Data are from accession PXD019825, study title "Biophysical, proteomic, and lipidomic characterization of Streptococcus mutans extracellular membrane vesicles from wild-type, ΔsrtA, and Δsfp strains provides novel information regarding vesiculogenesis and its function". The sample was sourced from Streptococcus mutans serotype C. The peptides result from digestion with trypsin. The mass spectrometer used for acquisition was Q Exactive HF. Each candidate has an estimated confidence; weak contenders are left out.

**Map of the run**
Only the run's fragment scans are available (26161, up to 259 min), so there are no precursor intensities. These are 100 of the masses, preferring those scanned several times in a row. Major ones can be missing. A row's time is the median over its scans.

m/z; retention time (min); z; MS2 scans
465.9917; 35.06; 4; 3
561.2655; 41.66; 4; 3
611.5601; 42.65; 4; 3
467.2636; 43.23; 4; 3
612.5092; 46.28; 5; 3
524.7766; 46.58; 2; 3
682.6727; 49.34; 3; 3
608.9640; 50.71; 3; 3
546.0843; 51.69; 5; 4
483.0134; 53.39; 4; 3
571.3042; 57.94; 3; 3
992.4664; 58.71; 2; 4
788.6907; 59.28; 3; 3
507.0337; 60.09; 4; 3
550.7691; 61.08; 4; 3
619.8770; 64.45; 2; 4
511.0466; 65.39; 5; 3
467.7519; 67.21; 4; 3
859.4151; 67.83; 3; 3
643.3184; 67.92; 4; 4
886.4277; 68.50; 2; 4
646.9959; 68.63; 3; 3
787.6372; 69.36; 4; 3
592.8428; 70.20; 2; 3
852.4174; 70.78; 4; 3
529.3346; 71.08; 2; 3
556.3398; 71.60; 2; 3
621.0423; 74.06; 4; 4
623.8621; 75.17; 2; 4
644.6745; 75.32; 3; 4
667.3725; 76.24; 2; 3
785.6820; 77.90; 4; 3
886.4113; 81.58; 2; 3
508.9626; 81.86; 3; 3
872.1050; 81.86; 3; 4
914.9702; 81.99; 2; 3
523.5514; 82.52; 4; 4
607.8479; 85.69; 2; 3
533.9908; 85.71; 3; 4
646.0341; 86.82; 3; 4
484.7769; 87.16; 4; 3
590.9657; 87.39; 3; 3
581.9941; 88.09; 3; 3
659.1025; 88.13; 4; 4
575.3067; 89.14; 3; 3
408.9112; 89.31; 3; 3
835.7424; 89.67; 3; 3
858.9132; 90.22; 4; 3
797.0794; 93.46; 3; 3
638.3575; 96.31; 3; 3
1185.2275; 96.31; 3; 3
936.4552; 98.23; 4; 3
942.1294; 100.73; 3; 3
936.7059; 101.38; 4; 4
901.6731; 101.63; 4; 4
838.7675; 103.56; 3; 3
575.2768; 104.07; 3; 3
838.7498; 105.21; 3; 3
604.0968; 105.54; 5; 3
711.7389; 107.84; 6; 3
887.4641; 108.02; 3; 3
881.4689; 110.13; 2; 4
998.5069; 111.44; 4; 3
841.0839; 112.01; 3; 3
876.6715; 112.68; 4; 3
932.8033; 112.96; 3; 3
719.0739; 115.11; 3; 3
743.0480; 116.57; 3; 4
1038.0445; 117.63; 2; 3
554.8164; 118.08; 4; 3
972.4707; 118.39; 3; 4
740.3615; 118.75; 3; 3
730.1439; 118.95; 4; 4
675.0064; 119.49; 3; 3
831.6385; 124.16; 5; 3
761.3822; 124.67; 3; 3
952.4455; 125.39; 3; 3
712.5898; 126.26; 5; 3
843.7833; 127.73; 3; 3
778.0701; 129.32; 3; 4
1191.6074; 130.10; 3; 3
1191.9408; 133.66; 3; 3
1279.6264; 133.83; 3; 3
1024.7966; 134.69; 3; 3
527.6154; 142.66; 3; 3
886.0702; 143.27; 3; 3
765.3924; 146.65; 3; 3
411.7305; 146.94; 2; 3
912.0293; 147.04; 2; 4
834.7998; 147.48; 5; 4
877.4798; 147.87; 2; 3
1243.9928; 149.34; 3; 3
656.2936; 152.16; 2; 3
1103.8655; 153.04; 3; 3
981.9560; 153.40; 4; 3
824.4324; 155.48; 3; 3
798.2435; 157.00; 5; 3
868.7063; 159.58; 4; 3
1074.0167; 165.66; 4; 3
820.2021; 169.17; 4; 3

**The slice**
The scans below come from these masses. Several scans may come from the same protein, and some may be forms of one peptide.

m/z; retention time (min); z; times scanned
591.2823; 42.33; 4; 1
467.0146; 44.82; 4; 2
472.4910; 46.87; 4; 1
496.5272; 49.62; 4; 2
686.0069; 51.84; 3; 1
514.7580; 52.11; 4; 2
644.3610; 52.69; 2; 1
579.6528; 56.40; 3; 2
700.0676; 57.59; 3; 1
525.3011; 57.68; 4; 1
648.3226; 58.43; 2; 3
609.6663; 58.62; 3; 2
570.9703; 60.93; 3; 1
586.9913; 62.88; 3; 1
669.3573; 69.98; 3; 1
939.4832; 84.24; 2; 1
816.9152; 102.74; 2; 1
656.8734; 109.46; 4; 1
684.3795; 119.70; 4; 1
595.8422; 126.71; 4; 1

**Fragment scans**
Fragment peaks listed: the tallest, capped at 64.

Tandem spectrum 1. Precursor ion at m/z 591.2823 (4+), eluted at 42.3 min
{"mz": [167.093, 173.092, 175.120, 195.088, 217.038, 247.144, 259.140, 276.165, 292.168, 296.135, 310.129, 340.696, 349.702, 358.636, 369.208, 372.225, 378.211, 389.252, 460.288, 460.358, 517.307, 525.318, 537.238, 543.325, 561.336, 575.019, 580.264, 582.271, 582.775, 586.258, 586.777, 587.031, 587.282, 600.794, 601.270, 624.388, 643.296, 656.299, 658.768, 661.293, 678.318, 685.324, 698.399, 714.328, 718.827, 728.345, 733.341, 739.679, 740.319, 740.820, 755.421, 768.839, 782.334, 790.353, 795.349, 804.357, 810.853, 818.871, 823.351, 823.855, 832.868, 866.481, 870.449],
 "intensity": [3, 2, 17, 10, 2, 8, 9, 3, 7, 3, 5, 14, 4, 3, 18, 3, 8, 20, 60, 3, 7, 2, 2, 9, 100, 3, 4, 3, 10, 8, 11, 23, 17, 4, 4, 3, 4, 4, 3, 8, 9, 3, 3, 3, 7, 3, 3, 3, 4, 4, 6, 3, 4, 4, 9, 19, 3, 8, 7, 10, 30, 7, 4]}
What each peak is: none made
Interpretation: no confident match

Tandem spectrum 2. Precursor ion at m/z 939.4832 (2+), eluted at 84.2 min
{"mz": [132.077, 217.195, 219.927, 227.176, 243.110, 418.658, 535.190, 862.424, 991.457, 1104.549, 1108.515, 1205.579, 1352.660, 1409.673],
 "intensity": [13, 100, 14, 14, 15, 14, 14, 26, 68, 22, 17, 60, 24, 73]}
What each peak is: b2 227.176; y7 862.424; y8 991.457; y9 1104.549; y10 1205.579; y11 1352.660; y12 1409.673
Interpretation: LLNQGFTIESIEQTER
Reliability: probable

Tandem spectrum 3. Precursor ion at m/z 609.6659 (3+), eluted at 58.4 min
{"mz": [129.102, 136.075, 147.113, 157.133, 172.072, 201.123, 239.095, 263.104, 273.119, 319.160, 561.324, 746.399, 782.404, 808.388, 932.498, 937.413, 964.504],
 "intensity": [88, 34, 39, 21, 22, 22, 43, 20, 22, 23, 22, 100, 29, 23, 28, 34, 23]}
What each peak is: y1-H2O 129.102; y1 147.113; a2 201.123; y5 561.324; y7 746.399; b7 782.404; y9 932.498; b9-H2O 964.504
Interpretation: VENPKDVLSVGQDVTVK
Reliability: probable

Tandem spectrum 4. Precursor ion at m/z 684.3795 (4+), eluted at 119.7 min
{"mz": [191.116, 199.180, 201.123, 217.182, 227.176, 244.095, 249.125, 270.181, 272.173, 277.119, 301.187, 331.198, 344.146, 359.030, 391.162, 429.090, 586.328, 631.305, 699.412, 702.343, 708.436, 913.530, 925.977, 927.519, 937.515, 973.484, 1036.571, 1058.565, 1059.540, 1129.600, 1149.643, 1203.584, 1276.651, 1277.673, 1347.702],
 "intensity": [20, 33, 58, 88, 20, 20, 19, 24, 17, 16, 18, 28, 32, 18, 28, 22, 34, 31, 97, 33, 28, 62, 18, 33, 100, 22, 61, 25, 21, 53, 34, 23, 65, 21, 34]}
What each peak is: internal LVG 270.181; y3 331.198; y6 631.305; y7 702.343; b6 708.436; b8 937.515; y10 973.484; b9 1036.571; b10 1149.643; y12 1203.584
Interpretation: RLPVIENDVLVGLLTEGTIADANPSK
Reliability: probable
Another precursor seems to contribute: TVFENIAFAMEVIGEKPR, 3+, precursor 684.36. Ions: b2 201.123; y2 272.173; y5 586.328; y6 699.412; y8 927.519; y9 1058.565; y10 1129.600; y12 1347.702

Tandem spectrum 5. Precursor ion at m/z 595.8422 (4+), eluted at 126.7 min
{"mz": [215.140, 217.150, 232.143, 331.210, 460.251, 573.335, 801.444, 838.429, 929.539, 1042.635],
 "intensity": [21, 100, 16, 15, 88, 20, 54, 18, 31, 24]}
What each peak is: a2 215.140; y2 232.143; y3 331.210; y4 460.251; y5 573.335; y7 801.444; b8-H2O 838.429; y8 929.539; y9 1042.635
Interpretation: ELIKDEAGIQQIIKDLIEVGR
Reliability: probable

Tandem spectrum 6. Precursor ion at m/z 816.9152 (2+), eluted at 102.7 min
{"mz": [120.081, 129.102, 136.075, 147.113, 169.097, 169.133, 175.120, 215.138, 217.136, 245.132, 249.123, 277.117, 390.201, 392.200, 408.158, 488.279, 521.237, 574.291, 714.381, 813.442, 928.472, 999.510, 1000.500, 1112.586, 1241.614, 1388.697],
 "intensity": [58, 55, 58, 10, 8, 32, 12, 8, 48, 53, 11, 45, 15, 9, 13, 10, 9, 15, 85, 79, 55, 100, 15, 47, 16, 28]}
What each peak is: none made
Interpretation: no peptide assigned

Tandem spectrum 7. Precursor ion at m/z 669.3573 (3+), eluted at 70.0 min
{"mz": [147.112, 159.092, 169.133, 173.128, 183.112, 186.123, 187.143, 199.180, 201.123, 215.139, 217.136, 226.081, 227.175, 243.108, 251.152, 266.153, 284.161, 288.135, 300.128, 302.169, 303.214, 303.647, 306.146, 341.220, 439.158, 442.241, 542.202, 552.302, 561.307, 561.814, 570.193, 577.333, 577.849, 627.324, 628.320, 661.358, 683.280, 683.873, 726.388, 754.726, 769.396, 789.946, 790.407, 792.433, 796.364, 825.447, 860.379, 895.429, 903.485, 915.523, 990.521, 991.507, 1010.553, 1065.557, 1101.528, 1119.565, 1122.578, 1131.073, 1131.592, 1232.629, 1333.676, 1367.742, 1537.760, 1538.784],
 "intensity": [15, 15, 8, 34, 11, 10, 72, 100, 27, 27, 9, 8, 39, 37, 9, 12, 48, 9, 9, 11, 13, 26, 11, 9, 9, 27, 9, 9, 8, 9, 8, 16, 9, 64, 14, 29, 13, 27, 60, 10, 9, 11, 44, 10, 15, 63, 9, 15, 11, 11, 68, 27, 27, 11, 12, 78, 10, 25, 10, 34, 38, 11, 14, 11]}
Against scan 2, this peptide measures about 128.10 Da heavier. The peaks in common include scan 2's b2. Moved by the same mass: that scan's y7 to 990.521 (y8 here), y8 to 1119.565 (y9 here), y9 to 1232.629 (y10 here), y10 to 1333.676 (y11 here), y12 to 1537.760 (y13 here).
What each peak is: y1 147.112; a2 199.180; b2 227.175; internal GFT-H2O 288.135; internal NQG 300.128; y2 303.214; internal GFT 306.146; b3 341.220; y5 661.358; y13²⁺ 769.396; y6 790.407; y7 903.485; y8 990.521; y9 1119.565; y10 1232.629; y11 1333.676; y13 1537.760
Interpretation: LLNQGFTIESIEQTERK
Reliability: secure

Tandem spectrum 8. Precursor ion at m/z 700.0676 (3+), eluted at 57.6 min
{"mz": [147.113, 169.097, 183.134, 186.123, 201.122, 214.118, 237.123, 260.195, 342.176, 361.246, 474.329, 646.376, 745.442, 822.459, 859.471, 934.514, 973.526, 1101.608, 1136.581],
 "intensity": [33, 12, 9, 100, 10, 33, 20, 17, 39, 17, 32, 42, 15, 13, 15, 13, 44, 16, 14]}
What each peak is: y1 147.113; a2 186.123; internal SI 201.122; b2 214.118; y2 260.195; b3 342.176; y3 361.246; y4 474.329; y6 646.376; y7 745.442; y15²⁺ 822.459; y8 859.471; y17-NH3²⁺ 934.514; y9 973.526; y10 1101.608
Interpretation: NVQLKDVSIKNNVGDITIK
Reliability: secure

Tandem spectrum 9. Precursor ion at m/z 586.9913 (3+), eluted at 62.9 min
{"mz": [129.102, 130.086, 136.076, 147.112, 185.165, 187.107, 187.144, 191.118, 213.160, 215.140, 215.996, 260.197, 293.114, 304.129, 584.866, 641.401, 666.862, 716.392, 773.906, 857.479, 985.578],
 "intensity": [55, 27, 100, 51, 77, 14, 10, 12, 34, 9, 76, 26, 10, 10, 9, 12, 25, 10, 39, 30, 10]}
What each peak is: y1-H2O 129.102; y1-NH3 130.086; y1 147.112; a2 185.165; internal VS 187.107; b2 213.160; y2 260.197; y12²⁺ 666.862; y13²⁺ 716.392; y14²⁺ 773.906
Interpretation: VLDVNTADERVSLSIK
Reliability: probable

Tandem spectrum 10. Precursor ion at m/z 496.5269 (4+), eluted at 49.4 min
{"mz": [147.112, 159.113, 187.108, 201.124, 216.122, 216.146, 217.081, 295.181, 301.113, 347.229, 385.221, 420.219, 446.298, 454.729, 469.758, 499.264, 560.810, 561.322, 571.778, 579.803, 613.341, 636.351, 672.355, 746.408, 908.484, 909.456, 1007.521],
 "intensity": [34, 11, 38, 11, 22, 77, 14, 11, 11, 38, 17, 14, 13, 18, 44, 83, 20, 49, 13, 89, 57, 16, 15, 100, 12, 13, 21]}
Against scan 3, the neutral mass is about 156.10 Da heavier. Shared peaks include that scan's y1, y5 and y7.
What each peak is: y1 147.112; internal SV-CO 159.113; internal SV 187.108; internal LS 201.124; internal GQD 301.113; y3 347.229; b3 385.221; b7²⁺ 420.219; y4 446.298; b8²⁺ 469.758; b4 499.264; b10-H2O²⁺ 560.810; y5 561.322; y6-NH3 672.355; y7 746.408
Interpretation: RVENPKDVLSVGQDVTVK
Reliability: secure

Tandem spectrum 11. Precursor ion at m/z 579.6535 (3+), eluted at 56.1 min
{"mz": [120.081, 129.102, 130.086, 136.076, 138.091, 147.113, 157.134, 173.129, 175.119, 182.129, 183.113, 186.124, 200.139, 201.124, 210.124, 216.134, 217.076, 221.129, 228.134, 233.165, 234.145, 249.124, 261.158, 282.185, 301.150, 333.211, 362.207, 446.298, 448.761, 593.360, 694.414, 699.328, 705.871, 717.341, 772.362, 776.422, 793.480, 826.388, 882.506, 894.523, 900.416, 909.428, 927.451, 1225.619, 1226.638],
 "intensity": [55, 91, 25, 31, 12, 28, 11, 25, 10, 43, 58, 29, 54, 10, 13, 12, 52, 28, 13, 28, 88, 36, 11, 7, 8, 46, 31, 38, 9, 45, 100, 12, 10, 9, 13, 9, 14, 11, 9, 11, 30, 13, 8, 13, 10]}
What each peak is: imm(F) 120.081; y1-H2O 129.102; y1-NH3 130.086; y1 147.113; internal TV-CO 173.129; internal TV-H2O 183.113; internal GK 186.124; a2 200.139; internal TV 201.124; b2-H2O 210.124; y2-H2O 216.134; internal TF-CO 221.129; b2 228.134; internal FL-CO 233.165; y2 234.145; internal TF 249.124; internal FL 261.158; internal GKD 301.150; y3 333.211; internal TFL 362.207; y4 446.298; y5 593.360; y6 694.414; y13²⁺ 705.871; y7 793.480; b8-NH3 826.388; y8 894.523; b9-NH3 927.451; y11 1225.619
Interpretation: QVVGKDTDTVTFLVSK
Reliability: secure

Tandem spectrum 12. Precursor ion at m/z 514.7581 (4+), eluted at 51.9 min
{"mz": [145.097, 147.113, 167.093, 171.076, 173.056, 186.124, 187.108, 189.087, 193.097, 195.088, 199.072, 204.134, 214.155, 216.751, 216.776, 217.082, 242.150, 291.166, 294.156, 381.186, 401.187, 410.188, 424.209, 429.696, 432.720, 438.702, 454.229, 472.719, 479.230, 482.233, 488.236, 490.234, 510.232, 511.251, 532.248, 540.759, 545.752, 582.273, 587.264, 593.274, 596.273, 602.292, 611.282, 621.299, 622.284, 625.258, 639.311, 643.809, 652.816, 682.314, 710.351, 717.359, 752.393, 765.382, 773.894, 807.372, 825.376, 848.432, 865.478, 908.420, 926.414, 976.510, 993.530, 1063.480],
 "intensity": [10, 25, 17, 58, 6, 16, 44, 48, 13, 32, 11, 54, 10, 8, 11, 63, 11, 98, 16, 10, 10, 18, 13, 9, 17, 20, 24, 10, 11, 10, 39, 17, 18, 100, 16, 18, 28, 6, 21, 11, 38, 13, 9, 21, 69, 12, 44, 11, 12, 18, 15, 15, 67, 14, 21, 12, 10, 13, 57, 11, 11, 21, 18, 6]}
What each peak is: y1 147.113; internal GH-CO 167.093; y2-H2O 186.124; y2-NH3 187.108; a2 189.087; internal GH 195.088; b2-H2O 199.072; y2 204.134; internal QL-CO 214.155; b2 217.082; internal QL 242.150; y3 291.166; internal VGH 294.156; y4 454.229; a5 482.233; b5 510.232; y5 511.251; b10²⁺ 532.248; b11-H2O²⁺ 587.264; b11²⁺ 596.273; b6 611.282; y6-H2O 621.299; y6-NH3 622.284; y6 639.311; b12-H2O²⁺ 643.809; b12²⁺ 652.816; y7 752.393; y14-NH3²⁺ 765.382; y14²⁺ 773.894; y8 865.478; b9 926.414; y9-NH3 976.510; y9 993.530; b10 1063.480
Interpretation: TDVGHTDISHQLLQGYSGK
Reliability: secure

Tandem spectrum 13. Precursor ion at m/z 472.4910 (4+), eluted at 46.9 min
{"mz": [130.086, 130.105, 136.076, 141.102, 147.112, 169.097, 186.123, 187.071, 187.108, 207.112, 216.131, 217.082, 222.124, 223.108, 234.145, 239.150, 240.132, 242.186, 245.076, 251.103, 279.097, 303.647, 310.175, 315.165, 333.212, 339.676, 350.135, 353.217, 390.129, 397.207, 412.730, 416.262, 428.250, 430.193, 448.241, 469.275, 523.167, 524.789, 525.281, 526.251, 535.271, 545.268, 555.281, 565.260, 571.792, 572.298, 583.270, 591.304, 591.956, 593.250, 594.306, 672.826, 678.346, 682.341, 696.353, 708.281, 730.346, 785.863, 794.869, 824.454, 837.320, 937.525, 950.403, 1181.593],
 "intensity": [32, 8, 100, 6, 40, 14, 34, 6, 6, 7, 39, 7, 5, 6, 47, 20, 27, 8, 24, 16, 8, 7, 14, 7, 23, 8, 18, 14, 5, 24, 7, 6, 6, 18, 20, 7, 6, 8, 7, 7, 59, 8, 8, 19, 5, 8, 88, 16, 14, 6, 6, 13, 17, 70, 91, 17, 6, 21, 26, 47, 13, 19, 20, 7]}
What each peak is: y1-NH3 130.086; imm(Y) 136.076; b3-H2O²⁺ 141.102; y1 147.112; internal GK 186.123; internal GE 187.071; internal ES 217.082; internal SY-CO 223.108; internal LK 242.186; internal ED 245.076; internal SY 251.103; internal DY 279.097; y2 310.175; internal GKE 315.165; y6-H2O²⁺ 339.676; y3 397.207; y7²⁺ 412.730; b4 428.250; internal GKED 430.193; y8²⁺ 469.275; internal EDYD 523.167; y9-H2O²⁺ 524.789; y9-NH3²⁺ 525.281; y4 526.251; y5-H2O 565.260; y5 583.270; y10²⁺ 591.304; y15³⁺ 591.956; y11²⁺ 672.826; y6-H2O 678.346; y6 696.353; y12²⁺ 730.346; y13-H2O²⁺ 785.863; y13²⁺ 794.869; y7 824.454; y8 937.525; b8 950.403; y10 1181.593
Interpretation: IGKEDYDELKIGESYK
Reliability: secure

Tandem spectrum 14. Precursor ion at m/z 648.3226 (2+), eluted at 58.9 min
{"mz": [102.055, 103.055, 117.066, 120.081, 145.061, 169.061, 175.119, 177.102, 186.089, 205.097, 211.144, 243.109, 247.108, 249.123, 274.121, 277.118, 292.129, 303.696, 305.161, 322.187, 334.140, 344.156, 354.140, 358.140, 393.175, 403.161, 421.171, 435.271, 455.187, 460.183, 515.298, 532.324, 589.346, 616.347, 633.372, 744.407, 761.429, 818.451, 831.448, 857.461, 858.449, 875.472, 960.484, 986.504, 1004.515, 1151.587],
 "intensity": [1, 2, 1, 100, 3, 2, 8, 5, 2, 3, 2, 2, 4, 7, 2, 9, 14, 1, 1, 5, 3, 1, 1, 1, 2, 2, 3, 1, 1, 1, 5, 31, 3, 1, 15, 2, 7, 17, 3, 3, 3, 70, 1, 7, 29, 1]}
What each peak is: imm(E) 102.055; a2 117.066; imm(F) 120.081; b2 145.061; y1 175.119; internal GF-CO 177.102; internal GQ 186.089; internal GF 205.097; internal PL 211.144; internal GGQ 243.109; internal FE-CO 249.123; b3-H2O 274.121; internal FE 277.118; b3 292.129; y2-NH3 305.161; y2 322.187; internal GFE 334.140; internal GGQT 344.156; a4 393.175; b4-H2O 403.161; b4 421.171; y3 435.271; b5-H2O 460.183; y4-NH3 515.298; y4 532.324; y5-NH3 616.347; y5 633.372; y6-NH3 744.407; y6 761.429; y7 818.451; y8-H2O 857.461; y8-NH3 858.449; y8 875.472; y9-H2O 986.504; y9 1004.515; y10 1151.587
Interpretation: SGFEGGQTPLFR
Reliability: secure

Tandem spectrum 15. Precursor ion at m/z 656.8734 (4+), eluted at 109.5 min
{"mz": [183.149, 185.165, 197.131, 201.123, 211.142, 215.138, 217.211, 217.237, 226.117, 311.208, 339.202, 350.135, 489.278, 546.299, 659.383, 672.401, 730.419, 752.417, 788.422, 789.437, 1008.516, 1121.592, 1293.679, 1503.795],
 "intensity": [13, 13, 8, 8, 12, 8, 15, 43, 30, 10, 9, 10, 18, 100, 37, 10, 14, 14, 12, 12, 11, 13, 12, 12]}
What each peak is: b2-H2O 197.131; b2 215.138; y6 730.419; y13²⁺ 752.417; y9 1121.592; y11 1293.679; y13 1503.795
Interpretation: LTAIVEGVPAGLPLTADYINAELKR
Reliability: uncertain

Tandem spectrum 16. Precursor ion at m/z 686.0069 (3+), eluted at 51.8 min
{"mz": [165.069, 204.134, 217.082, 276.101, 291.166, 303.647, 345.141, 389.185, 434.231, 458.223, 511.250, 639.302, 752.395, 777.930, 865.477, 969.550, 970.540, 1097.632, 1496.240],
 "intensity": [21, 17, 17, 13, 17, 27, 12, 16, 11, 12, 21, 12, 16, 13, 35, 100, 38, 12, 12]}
The same neutral mass as scan 12, in a different charge state and at about the same time. Recurring here: scan 12's b2, y2, y3, y5, y6, y7 and y8.
What each peak is: y2 204.134; b2 217.082; y3 291.166; y5 511.250; y6 639.302; y7 752.395; y8 865.477
Interpretation: TDVGHTDISHQLLQGYSGK
Reliability: probable

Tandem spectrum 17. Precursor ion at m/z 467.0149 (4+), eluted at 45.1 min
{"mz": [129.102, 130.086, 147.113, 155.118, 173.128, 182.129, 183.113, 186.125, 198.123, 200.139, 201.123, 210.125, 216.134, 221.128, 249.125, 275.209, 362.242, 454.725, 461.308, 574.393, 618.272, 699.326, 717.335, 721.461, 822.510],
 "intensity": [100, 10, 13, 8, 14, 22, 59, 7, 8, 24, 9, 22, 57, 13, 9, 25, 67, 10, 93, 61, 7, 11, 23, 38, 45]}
Against scan 11, the neutral mass is about 128.09 Da heavier. The peaks in common include that scan's y1. Shifted by that mass: that scan's y2 to 362.242 (y3 here), y3 to 461.308 (y4 here), y4 to 574.393 (y5 here), y5 to 721.461 (y6 here), y6 to 822.510 (y7 here).
What each peak is: y1-H2O 129.102; y1-NH3 130.086; y1 147.113; internal TV-CO 173.128; internal TV-H2O 183.113; internal GK 186.125; internal SK-H2O 198.123; a2 200.139; internal TV 201.123; b2-H2O 210.125; internal SK 216.134; internal TF-CO 221.128; internal TF 249.125; y2 275.209; y3 362.242; y4 461.308; y5 574.393; y6 721.461; y7 822.510
Interpretation: QVVGKDTDTVTFLVSKK
Reliability: probable

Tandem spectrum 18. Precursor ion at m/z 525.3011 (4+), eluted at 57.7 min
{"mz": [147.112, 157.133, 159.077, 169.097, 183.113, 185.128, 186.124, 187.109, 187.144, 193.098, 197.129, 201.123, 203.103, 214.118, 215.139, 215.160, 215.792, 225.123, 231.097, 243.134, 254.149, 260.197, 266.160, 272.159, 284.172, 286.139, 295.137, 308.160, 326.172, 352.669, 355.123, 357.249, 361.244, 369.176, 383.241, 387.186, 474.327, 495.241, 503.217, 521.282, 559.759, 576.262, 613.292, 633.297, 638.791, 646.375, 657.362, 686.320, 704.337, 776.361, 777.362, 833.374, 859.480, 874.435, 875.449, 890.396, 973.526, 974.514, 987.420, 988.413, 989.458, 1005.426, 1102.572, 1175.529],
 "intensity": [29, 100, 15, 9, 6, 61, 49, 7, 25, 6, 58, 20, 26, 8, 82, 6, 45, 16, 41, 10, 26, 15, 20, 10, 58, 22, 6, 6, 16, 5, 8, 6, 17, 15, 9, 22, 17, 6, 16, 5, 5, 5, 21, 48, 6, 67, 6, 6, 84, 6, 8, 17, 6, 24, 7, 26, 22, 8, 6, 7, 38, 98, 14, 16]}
The same neutral mass as scan 8, at another charge and at about the same time. Recurring here: that scan's b2, y1, y2, y3, y4, y6, y8 and y9.
What each peak is: y1 147.112; a2 186.124; b2 214.118; y2 260.197; y3 361.244; y4 474.327; y6 646.375; y8 859.480; y9 973.526
Interpretation: NVQLKDVSIKNNVGDITIK
Reliability: probable

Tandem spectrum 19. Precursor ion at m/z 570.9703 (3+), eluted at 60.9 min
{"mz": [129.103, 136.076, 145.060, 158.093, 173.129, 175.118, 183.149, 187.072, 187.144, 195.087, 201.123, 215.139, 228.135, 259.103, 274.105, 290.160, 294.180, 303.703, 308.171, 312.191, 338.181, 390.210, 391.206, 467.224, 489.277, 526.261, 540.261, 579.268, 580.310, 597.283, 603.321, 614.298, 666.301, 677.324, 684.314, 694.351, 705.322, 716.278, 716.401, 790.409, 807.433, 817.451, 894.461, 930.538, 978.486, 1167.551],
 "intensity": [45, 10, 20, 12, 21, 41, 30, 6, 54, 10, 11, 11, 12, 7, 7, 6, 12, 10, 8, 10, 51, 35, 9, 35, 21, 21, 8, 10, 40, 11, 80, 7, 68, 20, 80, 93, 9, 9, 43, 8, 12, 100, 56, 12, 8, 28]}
What each peak is: y1-NH3 158.093; internal VT-CO 173.129; y1 175.118; internal LT-CO 187.144; b2 195.087; internal VT 201.123; internal LT 215.139; internal LN 228.135; b3-H2O 290.160; internal PIT-H2O 294.180; b3 308.171; internal PIT 312.191; y3 390.210; b4-H2O 391.206; y4 489.277; b5 540.261; b6-H2O 579.268; b6 597.283; y5 603.321; b7-H2O 666.301; b7 684.314; y6 716.401; y7 817.451; b9 894.461; y8 930.538
Interpretation: HGLTMGSPITLNVTNR
Reliability: secure
Another precursor seems to contribute: GSNATISGESLNLEYR, 3+, precursor 570.95. Ions: b2 145.060; b3 259.103; y2 338.181; y3 467.224; y4 580.310; y5 694.351; y6 807.433

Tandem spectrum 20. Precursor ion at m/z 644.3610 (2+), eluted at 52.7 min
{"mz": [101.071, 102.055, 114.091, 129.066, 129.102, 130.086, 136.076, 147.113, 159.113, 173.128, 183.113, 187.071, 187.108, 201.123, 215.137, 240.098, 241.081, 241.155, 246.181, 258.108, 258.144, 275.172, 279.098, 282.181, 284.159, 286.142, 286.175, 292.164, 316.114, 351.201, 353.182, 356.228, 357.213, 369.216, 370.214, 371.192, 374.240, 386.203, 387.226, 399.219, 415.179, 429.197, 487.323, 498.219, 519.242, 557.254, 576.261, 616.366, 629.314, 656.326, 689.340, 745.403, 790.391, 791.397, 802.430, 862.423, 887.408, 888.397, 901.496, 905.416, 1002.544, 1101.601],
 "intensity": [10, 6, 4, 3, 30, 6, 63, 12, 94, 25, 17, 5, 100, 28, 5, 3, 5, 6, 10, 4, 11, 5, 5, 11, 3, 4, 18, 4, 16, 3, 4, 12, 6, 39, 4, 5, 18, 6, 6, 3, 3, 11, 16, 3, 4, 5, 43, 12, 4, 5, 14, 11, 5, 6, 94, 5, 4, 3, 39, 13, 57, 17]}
What each peak is: imm(Q) 101.071; imm(E) 102.055; y1-H2O 129.102; y1-NH3 130.086; y1 147.113; a2 159.113; internal VT-CO 173.128; internal VT-H2O 183.113; internal GE 187.071; b2 187.108; internal VT 201.123; y2 246.181; internal TVG 258.144; internal VGE 286.142; b3 286.175; internal GEE 316.114; internal EIQ-H2O 353.182; y3-H2O 356.228; y3-NH3 357.213; b4-H2O 369.216; internal EIQ 371.192; y3 374.240; b4 387.226; internal VGEE 415.179; internal GEEI 429.197; y4 487.323; y5 616.366; y6 745.403; y7 802.430; y8 901.496; y9 1002.544
Interpretation: SVVTVGEEIQVK
Reliability: secure
Another precursor seems to contribute: YKEIQEAYDTLGDEQK, 3+, precursor 643.97. Ions: y2 275.172; b2 292.164; y4 519.242; y5 576.261; y7 790.391; b6 791.397; y8 905.416

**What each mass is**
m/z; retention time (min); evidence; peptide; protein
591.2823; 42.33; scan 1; no label; -
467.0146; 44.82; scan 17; QVVGKDTDTVTFLVSKK; rpsA
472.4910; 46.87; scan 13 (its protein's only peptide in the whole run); IGKEDYDELKIGESYK; DUF3862 domain-containing protein (Q8DTX1) (rests on one peptide)
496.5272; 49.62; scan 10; RVENPKDVLSVGQDVTVK; rpsA
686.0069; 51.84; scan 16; TDVGHTDISHQLLQGYSGK; DUF4097 family beta strand repeat protein (A0AAX1K2D8)
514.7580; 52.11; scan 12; TDVGHTDISHQLLQGYSGK; DUF4097 family beta strand repeat protein (A0AAX1K2D8)
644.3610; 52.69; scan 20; SVVTVGEEIQVK; rpsA
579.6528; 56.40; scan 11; QVVGKDTDTVTFLVSK; rpsA
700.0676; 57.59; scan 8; NVQLKDVSIKNNVGDITIK; DUF4097 family beta strand repeat protein (A0AAX1K2D8)
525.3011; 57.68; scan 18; NVQLKDVSIKNNVGDITIK; DUF4097 family beta strand repeat protein (A0AAX1K2D8)
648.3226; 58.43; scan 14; SGFEGGQTPLFR; rplO
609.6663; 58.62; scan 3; VENPKDVLSVGQDVTVK; rpsA
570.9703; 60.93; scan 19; HGLTMGSPITLNVTNR; aroC
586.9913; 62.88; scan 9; VLDVNTADERVSLSIK; rpsA
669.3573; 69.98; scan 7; LLNQGFTIESIEQTERK; CBS domain-containing protein (A0AAX1K3D0)
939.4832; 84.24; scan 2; LLNQGFTIESIEQTER; CBS domain-containing protein (A0AAX1K3D0)
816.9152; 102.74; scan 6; no label; -
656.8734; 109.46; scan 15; LTAIVEGVPAGLPLTADYINAELKR (uncertain); a variant or close relative of aroC, if the peptide is right
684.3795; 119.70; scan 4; RLPVIENDVLVGLLTEGTIADANPSK; CBS domain-containing protein (A0AAX1K3D0)
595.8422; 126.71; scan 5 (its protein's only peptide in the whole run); ELIKDEAGIQQIIKDLIEVGR; polC (rests on one peptide)

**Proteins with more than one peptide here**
- Scans 2, 4 and 7: 3 peptides of CBS domain-containing protein (IGS65_000445, A0AAX1K3D0). These scans cover residues 34-59 and 200-216 of its 219 residues.
- Scans 3, 9, 10, 11, 17 and 20: 6 peptides of 30S ribosomal protein S1 (rpsA, A0AAX1K3H4). These scans cover residues 75-91, 235-246 and 315-348 of its 399 residues.
- Scans 8, 12, 16 and 18: 2 peptides of DUF4097 family beta strand repeat protein (IGS65_000250, A0AAX1K2D8). These scans cover residues 132-150 and 242-260 of its 275 residues.